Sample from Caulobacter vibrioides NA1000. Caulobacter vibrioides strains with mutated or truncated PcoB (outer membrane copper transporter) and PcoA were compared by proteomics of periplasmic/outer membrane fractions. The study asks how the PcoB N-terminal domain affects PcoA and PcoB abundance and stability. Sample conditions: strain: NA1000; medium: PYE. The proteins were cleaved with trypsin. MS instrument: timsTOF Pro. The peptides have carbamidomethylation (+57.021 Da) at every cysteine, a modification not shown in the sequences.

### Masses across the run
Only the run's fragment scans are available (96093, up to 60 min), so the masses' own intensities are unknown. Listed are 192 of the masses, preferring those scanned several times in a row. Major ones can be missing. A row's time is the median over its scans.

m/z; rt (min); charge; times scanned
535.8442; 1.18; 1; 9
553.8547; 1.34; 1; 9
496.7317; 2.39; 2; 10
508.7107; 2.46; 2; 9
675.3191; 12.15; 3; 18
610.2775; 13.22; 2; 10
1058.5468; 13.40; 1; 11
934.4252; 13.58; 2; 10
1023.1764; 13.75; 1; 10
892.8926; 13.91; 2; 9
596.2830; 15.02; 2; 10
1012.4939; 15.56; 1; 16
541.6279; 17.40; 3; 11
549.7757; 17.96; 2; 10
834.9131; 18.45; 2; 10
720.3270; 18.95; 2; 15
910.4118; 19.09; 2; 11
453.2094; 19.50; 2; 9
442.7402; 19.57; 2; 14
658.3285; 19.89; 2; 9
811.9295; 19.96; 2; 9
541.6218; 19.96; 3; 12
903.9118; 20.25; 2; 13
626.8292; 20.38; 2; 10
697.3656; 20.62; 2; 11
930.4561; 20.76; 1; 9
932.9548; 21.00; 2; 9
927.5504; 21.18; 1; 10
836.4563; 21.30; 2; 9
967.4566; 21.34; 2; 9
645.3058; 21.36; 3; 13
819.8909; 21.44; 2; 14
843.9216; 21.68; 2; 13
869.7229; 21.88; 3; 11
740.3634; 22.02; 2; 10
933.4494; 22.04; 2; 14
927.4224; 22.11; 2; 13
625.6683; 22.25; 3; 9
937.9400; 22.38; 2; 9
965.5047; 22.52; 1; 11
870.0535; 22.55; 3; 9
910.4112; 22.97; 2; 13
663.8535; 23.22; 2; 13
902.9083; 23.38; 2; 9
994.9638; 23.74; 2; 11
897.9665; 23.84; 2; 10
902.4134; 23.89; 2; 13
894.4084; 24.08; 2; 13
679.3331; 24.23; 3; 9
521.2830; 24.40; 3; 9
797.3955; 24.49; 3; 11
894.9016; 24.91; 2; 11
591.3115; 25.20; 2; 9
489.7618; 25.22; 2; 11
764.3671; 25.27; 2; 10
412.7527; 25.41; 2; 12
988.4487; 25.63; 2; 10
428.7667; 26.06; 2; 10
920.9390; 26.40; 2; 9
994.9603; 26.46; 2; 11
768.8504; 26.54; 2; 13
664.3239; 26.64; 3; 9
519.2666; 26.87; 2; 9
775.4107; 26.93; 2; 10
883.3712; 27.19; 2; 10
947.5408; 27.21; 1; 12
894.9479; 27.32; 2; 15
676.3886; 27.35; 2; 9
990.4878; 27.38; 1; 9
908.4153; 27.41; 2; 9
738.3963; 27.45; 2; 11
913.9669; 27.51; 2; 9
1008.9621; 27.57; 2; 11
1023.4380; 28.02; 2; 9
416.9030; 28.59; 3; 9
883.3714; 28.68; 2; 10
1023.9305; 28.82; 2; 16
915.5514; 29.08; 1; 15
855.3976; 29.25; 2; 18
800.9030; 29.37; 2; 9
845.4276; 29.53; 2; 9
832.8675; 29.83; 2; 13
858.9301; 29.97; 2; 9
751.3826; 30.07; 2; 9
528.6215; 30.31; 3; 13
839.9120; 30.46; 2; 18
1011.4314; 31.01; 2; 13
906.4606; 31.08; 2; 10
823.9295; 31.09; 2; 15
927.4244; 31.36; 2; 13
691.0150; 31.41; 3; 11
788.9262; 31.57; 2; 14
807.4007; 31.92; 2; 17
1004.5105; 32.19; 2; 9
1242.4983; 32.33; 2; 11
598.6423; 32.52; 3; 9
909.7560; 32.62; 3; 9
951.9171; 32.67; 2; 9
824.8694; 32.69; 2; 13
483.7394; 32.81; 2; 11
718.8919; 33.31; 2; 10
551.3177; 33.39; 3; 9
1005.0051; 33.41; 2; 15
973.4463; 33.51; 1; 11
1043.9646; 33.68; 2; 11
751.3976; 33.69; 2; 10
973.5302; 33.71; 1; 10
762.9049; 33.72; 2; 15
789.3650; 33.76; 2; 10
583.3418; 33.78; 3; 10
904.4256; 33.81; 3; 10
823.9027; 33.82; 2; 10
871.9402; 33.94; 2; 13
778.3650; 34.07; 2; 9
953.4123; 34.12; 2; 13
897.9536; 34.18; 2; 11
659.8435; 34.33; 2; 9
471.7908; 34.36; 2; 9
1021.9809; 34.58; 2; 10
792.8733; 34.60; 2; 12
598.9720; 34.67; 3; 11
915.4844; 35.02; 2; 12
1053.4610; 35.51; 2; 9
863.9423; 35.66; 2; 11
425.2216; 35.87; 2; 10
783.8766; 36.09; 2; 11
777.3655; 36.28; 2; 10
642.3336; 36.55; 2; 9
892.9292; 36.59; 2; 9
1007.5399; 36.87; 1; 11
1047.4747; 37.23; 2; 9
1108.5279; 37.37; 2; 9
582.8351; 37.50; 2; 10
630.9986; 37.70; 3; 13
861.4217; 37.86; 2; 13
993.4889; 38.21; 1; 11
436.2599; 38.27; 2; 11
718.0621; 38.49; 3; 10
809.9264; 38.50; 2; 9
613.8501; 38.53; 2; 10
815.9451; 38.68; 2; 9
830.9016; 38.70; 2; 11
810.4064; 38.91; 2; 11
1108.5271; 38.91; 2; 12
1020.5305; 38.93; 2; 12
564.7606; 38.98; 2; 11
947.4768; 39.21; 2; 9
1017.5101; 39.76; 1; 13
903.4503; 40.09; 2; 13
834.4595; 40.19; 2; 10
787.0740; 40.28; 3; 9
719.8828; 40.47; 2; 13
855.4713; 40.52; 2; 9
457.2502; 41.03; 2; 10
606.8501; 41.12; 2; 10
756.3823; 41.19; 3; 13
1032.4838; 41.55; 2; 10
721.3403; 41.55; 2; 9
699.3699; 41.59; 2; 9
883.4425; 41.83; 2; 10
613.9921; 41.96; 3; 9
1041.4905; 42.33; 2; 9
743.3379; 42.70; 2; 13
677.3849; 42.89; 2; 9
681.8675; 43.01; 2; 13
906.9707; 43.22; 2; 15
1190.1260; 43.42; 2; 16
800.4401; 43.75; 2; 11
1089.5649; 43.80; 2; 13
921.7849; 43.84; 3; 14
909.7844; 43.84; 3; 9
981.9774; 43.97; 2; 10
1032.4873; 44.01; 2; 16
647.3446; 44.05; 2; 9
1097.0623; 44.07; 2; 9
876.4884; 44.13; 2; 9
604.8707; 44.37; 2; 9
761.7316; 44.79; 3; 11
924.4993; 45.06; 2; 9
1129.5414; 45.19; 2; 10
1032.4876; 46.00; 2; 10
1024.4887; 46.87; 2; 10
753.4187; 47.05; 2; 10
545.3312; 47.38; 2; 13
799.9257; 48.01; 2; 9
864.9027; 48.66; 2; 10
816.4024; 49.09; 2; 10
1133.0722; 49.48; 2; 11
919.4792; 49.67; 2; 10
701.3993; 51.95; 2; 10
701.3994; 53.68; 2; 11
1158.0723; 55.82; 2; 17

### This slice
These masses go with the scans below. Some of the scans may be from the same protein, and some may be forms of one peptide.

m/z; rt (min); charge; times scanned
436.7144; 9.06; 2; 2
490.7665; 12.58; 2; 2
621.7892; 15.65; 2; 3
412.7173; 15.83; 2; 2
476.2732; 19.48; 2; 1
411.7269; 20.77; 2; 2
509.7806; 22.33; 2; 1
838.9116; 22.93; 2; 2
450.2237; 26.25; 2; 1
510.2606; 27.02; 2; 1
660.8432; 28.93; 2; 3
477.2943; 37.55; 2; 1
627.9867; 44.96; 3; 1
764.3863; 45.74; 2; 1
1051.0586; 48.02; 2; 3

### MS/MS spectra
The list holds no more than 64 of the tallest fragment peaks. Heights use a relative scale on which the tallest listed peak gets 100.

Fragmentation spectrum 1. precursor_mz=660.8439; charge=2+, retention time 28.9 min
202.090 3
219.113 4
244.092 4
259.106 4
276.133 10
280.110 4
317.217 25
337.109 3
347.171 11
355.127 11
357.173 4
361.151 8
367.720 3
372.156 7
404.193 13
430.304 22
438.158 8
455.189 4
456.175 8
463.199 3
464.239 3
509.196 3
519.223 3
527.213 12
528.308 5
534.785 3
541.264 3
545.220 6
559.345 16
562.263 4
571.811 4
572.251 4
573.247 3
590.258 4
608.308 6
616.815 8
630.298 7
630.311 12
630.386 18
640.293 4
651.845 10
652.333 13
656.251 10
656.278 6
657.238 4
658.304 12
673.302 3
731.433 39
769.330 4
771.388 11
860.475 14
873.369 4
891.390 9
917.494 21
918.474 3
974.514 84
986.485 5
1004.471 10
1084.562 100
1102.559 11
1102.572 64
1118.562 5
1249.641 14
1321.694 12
What it could be:
* AFQGGETAEIIGK (prob. 99%)
Protein: Ribosomal RNA large subunit methyltransferase E (rlmE, Q9A7V4)
Assignments: {"y11-H2O": 1084.562, "y10": 974.514, "y11": 1102.572, "y7": 731.433, "y3": 317.217, "y4": 430.304, "y9": 917.494, "y6": 630.386, "y5": 559.345, "y8": 860.475, "y12": 1249.641, "b4": 404.193, "p-NH3(2+)": 652.333, "b3": 347.171, "internal FQ": 276.133, "b10": 1004.471, "p-H2O(2+)": 651.845, "b9": 891.390, "y12-NH3(2+)": 616.815, "b9-H2O": 873.369, "b2": 219.113, "b6": 590.258, "internal GGE": 244.092, "a6": 562.263, "b6-H2O": 572.251, "b7-H2O": 673.302}

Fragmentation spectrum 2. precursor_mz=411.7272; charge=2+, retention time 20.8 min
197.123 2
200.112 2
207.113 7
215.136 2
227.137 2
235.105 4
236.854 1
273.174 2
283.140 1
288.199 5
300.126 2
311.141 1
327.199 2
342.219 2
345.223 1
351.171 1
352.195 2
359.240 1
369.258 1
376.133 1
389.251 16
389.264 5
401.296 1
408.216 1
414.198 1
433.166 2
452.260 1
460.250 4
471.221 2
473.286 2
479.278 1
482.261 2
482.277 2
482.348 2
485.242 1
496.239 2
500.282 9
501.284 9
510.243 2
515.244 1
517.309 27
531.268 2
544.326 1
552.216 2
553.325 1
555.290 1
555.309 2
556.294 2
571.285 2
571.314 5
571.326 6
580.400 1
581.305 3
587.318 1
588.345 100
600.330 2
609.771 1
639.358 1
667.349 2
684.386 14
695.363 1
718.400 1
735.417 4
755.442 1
What it could be:
* SFAQTLR (prob. 99%)
Protein: non-reducing end alpha-L-arabinofuranosidase (abfA, A0A0H3C6Q9)
Assignments: {"y5": 588.345, "y4": 517.309, "y3": 389.251, "y4-NH3": 500.282, "a2": 207.113, "y5-NH3": 571.314, "y2": 288.199, "b2": 235.105, "y6": 735.417, "y6-NH3": 718.400}

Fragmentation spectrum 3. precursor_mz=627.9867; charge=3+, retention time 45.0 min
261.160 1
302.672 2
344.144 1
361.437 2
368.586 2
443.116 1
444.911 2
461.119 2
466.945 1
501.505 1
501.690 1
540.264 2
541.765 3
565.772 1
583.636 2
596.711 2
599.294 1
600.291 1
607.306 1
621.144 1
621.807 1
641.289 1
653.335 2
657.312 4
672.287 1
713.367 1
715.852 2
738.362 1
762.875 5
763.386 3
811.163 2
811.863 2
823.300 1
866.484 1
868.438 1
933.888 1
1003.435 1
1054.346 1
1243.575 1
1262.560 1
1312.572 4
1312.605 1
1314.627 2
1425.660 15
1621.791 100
What it could be:
* FIPVLDDGRLDMEAYK (prob. 90%)
Protein: Cysteine desulfurase (CCNA_01936, A0A0H3CAQ0)
Assignments: {"y14": 1621.791, "y12": 1425.660, "y13(2+)": 762.875, "y11": 1312.572, "y9(2+)": 541.765, "internal PVLDD": 540.264, "internal LDD": 344.144, "y5": 641.289, "b15(2+)": 868.438, "b2": 261.160}

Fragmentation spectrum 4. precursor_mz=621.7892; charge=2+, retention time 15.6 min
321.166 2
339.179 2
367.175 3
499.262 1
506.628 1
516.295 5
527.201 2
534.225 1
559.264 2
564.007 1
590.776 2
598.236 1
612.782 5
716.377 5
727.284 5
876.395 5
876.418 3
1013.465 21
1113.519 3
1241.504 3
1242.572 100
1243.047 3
What it could be:
* AGTHCAEPLMR (prob. 99%)
Protein: Cysteine desulfurase (CCNA_01936, A0A0H3CAQ0)
Assignments: {"p": 1242.572, "y8": 1013.465, "y4": 516.295, "y6": 716.377, "p-H2O(2+)": 612.782, "b7": 727.284, "y7": 876.418, "b4": 367.175, "b5": 527.201, "a4": 339.179, "y4-NH3": 499.262, "b6": 598.236}

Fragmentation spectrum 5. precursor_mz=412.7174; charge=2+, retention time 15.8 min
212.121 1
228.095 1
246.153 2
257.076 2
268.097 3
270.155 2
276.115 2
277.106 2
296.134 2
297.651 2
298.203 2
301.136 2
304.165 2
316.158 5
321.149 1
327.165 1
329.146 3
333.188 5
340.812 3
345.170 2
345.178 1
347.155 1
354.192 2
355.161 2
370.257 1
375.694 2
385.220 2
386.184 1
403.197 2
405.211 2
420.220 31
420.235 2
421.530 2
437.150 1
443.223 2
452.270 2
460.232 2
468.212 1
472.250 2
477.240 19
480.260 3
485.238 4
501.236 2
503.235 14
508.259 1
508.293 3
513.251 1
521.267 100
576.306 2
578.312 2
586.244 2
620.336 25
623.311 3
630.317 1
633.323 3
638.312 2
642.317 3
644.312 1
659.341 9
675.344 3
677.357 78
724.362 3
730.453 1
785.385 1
What it could be:
* FGVTSSAR (prob. 99%)
Protein: Cysteine desulfurase (CCNA_01936, A0A0H3CAQ0)
Assignments: {"y5": 521.267, "y7": 677.357, "y4": 420.220, "y6": 620.336, "y7-H2O": 659.341, "y3-NH3": 316.158, "y3": 333.188, "b3": 304.165, "y4-NH3": 403.197, "b4": 405.211, "y2": 246.153, "internal GVTS": 345.178, "internal TSSA": 347.155}

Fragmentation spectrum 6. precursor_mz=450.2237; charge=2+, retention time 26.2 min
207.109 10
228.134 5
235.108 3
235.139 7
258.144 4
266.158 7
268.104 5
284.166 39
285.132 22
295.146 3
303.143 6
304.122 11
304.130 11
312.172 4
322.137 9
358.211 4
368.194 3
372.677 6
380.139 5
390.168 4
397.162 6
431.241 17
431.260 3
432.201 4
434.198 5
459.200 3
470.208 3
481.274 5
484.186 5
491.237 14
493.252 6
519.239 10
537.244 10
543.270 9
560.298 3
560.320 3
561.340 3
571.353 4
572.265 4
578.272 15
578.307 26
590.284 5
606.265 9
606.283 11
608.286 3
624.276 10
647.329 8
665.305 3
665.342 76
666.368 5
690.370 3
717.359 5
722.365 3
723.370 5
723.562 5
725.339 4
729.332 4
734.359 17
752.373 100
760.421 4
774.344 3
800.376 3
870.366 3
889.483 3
What it could be:
* FSSFFHK (prob. 99%)
Protein: non-reducing end alpha-L-arabinofuranosidase (abfA, A0A0H3C6Q9)
Assignments: {"y6": 752.373, "y5": 665.342, "y2": 284.166, "y4": 578.307, "y6-H2O": 734.359, "y3": 431.241, "b3-H2O": 304.130, "a2": 207.109, "internal SFFH": 519.239, "b3": 322.137, "y5-H2O": 647.329, "internal FFH": 432.201, "b2": 235.108, "internal FF": 295.146, "y4-H2O": 560.298}

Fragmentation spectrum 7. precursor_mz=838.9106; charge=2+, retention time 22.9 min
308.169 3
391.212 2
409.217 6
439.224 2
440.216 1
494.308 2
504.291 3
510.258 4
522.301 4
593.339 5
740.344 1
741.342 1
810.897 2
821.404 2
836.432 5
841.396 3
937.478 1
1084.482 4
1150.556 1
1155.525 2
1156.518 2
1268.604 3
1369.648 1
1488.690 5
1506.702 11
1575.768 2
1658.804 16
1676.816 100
What it could be:
* GLHTLANETTEAYEK (prob. 99%)
Protein: Cysteine desulfurase (CCNA_01936, A0A0H3CAQ0)
Assignments: {"p": 1676.816, "y13": 1506.702, "b4": 409.217, "b8": 836.432, "b6": 593.339, "y13-H2O": 1488.690, "y4": 510.258, "b5": 522.301, "y9": 1084.482, "y7": 841.396, "b5-H2O": 504.291, "y11": 1268.604, "b3": 308.169, "a5": 494.308, "y3": 439.224, "y10": 1155.525, "b4-H2O": 391.212, "y12": 1369.648, "b11-NH3": 1150.556, "y6": 740.344, "b9": 937.478}

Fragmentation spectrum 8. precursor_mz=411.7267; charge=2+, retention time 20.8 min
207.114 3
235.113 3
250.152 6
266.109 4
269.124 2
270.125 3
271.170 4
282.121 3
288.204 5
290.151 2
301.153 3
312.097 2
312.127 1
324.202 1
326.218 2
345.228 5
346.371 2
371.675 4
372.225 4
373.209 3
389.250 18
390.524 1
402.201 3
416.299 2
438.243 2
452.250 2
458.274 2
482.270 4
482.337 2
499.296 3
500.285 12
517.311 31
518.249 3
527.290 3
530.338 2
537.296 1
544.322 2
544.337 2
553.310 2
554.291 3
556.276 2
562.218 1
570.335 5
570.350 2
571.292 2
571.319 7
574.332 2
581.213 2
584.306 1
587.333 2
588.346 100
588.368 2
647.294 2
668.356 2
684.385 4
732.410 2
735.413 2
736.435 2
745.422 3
The same precursor as scan 2 and at about the same time. Recurring here: scan 2's y2, y3, y4, y5 and y6.
What it could be:
* SFAQTLR (prob. 99%)
Protein: non-reducing end alpha-L-arabinofuranosidase (abfA, A0A0H3C6Q9)
Assignments: {"y5": 588.346, "y4": 517.311, "y3": 389.250, "y4-NH3": 500.285, "y5-NH3": 571.319, "y4-H2O(2+)": 250.152, "y5-H2O": 570.335, "y2": 288.204, "y3-NH3": 372.225, "y4-H2O": 499.296, "internal AQT": 301.153, "a2": 207.114, "y6": 735.413}

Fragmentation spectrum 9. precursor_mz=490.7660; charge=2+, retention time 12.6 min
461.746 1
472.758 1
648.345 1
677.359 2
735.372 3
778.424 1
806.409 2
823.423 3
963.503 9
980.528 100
What it could be:
* RFGVTSSAR (prob. 90%)
Protein: Cysteine desulfurase (CCNA_01936, A0A0H3CAQ0)
Assignments: {"p": 980.528, "b7": 735.372, "y7": 677.359, "b8": 806.409, "a8": 778.424, "b6": 648.345}

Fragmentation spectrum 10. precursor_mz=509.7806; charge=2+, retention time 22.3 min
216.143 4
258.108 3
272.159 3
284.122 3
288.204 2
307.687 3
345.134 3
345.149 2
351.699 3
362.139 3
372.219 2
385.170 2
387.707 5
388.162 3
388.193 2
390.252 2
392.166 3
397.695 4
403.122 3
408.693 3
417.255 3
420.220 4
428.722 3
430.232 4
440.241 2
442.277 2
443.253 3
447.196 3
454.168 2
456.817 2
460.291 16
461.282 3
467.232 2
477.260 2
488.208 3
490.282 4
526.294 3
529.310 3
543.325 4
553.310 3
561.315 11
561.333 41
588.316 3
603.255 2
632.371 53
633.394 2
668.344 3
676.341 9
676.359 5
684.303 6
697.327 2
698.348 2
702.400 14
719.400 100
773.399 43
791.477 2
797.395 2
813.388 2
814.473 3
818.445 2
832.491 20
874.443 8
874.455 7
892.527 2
What it could be:
* GEISATATLR (prob. 99%)
Protein: non-reducing end alpha-L-arabinofuranosidase (abfA, A0A0H3C6Q9)
Assignments: {"y7": 719.400, "y6": 632.371, "y5": 561.333, "y8": 832.491, "y4": 460.291, "y5-H2O": 543.325, "y7-NH3(2+)": 351.699, "y6-H2O(2+)": 307.687, "y8-H2O": 814.473, "a3": 272.159, "y4-NH3": 443.253, "y3-NH3": 372.219, "y4-H2O": 442.277, "y2": 288.204}

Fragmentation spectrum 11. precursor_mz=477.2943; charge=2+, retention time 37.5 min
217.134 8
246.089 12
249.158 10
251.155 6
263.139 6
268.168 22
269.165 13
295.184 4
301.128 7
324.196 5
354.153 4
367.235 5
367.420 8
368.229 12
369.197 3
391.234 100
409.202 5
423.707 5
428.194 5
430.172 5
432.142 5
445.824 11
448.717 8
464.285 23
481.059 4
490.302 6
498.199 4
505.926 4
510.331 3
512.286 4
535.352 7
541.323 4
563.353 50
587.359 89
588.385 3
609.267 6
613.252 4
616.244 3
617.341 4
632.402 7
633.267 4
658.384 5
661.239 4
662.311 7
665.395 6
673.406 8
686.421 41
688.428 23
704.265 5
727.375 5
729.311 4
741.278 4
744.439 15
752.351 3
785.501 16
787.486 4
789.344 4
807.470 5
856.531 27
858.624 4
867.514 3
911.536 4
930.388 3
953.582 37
What it could be:
* PAVVPVPFK (prob. 99%)
Protein: non-reducing end alpha-L-arabinofuranosidase (abfA, A0A0H3C6Q9)
Assignments: {"y3": 391.234, "y5": 587.359, "b6": 563.353, "y6": 686.421, "p": 953.582, "y8": 856.531, "b5": 464.285, "b3": 268.168, "y7": 785.501, "y4": 490.302, "b8": 807.470, "b4": 367.235}

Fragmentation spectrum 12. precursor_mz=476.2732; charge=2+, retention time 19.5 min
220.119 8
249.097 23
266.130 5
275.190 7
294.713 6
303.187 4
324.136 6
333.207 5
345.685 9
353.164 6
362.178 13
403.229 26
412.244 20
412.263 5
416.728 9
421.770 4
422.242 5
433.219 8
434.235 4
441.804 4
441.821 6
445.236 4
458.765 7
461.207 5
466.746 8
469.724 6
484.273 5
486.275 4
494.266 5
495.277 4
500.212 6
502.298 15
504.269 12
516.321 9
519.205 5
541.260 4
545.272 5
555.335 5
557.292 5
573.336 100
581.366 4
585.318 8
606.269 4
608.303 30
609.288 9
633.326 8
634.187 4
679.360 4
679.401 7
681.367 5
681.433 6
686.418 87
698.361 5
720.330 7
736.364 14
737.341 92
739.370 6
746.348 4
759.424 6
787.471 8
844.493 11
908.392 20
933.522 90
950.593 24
What it could be:
* QHIAVLDR (prob. 99%)
Protein: non-reducing end alpha-L-arabinofuranosidase (abfA, A0A0H3C6Q9)
Assignments: {"y5": 573.336, "y6": 686.418, "y3": 403.229, "b2-NH3": 249.097, "y7(2+)": 412.244, "y4": 502.298, "b3-NH3": 362.178, "b4-NH3": 433.219}

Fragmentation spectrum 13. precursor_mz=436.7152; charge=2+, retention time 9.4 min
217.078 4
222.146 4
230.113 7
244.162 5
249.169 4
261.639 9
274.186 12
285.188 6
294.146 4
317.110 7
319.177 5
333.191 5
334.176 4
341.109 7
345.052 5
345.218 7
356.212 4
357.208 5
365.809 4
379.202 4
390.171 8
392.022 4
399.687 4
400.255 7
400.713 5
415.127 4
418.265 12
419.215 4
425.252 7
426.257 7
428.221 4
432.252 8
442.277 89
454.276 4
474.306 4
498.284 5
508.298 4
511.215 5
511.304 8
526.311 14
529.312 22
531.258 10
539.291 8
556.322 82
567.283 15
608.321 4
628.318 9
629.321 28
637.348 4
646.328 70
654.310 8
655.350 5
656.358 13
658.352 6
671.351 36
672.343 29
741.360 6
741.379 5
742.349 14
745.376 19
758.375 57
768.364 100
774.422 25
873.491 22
What it could be:
* NSDNPAVR (prob. 99%)
Protein: non-reducing end alpha-L-arabinofuranosidase (abfA, A0A0H3C6Q9)
Assignments: {"y4": 442.277, "y5": 556.322, "y7": 758.375, "y6": 671.351, "y2": 274.186, "y6-NH3": 654.310, "y5-NH3": 539.291, "y3": 345.218, "b3": 317.110, "y4-NH3": 425.252, "y7-NH3": 741.360}

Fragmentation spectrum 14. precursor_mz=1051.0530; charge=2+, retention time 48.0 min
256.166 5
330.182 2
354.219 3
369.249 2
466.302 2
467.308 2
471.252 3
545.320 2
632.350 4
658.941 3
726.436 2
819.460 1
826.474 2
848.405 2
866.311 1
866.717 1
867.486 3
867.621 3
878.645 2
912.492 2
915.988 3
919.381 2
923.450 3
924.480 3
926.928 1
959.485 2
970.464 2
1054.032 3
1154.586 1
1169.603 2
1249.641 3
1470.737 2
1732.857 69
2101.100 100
What it could be:
* LAALPPYQGGGEMIASVALDK (prob. 90%)
Protein: Cysteine desulfurase (CCNA_01936, A0A0H3CAQ0)
Assignments: {"p": 2101.100, "y17": 1732.857, "b3": 256.166, "b4": 369.249, "b5": 466.302, "b12": 1154.586}

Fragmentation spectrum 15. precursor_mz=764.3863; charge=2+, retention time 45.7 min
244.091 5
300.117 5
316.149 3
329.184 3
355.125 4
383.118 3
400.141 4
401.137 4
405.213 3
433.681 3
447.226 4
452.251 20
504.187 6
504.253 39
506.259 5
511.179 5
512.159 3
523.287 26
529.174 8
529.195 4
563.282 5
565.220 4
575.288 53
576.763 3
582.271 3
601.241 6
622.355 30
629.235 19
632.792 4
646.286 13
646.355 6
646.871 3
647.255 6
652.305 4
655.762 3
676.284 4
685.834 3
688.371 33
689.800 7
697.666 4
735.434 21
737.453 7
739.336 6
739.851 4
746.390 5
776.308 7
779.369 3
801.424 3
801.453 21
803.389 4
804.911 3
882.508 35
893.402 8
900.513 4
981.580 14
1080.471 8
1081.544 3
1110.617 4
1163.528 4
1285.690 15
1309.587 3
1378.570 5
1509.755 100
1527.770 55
What it could be:
* QDSSEVFLVATGFK (prob. 99%)
Protein: Ribosomal RNA large subunit methyltransferase E (rlmE, Q9A7V4)
Assignments: {"p": 1527.770, "y8": 882.508, "y6": 622.355, "y5": 523.287, "y7": 735.434, "y4": 452.251, "b6-NH3": 629.235, "y9": 981.580, "b7-NH3": 776.308, "y5-NH3": 506.259, "b2": 244.091, "b5-H2O": 529.195, "b4-H2O": 400.141, "y10": 1110.617, "internal VATG": 329.184, "internal SEV": 316.149}

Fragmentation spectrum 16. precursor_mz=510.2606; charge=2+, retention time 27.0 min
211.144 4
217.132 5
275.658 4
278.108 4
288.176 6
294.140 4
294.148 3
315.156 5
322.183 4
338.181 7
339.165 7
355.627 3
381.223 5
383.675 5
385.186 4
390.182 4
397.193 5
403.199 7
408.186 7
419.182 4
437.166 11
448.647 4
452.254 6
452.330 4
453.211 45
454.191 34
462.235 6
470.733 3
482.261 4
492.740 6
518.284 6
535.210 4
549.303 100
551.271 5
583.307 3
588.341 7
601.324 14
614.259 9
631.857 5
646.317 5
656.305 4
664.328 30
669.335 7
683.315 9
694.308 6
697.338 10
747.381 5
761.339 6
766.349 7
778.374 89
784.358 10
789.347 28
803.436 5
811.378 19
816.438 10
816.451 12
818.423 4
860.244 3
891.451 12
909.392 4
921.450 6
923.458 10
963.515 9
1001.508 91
What it could be:
* QINDPFSAK (prob. 99%)
Protein: Ribosomal RNA large subunit methyltransferase E (rlmE, Q9A7V4)
Assignments: {"y5": 549.303, "y7": 778.374, "b4-H2O": 453.211, "b4-NH3": 454.191, "y6": 664.328, "y8": 891.451, "b7-H2O": 784.358, "b6-H2O": 697.338, "b3-NH3": 339.165, "internal PFSA": 403.199, "b3-H2O": 338.181, "y7-NH3": 761.339, "y4": 452.254, "y6-H2O": 646.317}

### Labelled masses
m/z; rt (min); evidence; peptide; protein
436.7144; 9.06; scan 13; NSDNPAVR; abfA
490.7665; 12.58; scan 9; RFGVTSSAR; Cysteine desulfurase (A0A0H3CAQ0)
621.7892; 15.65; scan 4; AGTHCAEPLMR; Cysteine desulfurase (A0A0H3CAQ0)
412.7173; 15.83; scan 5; FGVTSSAR; Cysteine desulfurase (A0A0H3CAQ0)
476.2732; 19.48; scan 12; QHIAVLDR; abfA
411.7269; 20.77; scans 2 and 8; SFAQTLR; abfA
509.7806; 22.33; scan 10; GEISATATLR; abfA
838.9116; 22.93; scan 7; GLHTLANETTEAYEK; Cysteine desulfurase (A0A0H3CAQ0)
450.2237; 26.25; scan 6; FSSFFHK; abfA
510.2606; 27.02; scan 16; QINDPFSAK; rlmE
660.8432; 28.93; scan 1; AFQGGETAEIIGK; rlmE
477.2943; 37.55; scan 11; PAVVPVPFK; abfA
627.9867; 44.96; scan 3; FIPVLDDGRLDMEAYK; Cysteine desulfurase (A0A0H3CAQ0)
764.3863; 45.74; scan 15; QDSSEVFLVATGFK; rlmE
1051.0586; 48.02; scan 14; LAALPPYQGGGEMIASVALDK; Cysteine desulfurase (A0A0H3CAQ0)

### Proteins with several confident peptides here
- Scans 1, 15 and 16: 3 peptides of Ribosomal RNA large subunit methyltransferase E (rlmE, Q9A7V4). These scans cover residues 36-44, 181-193 and 211-224 of its 226 residues.
- Scans 2, 6, 8, 10, 11, 12 and 13: 6 peptides of non-reducing end alpha-L-arabinofuranosidase (abfA, A0A0H3C6Q9). These scans cover residues 22-31, 217-231, 287-293, 300-307 and 484-492 of its 516 residues.
- Scans 3, 4, 5, 7, 9 and 14: 6 peptides of Cysteine desulfurase (CCNA_01936, A0A0H3CAQ0). These scans cover residues 61-75, 145-160, 245-265 and 362-381 of its 408 residues.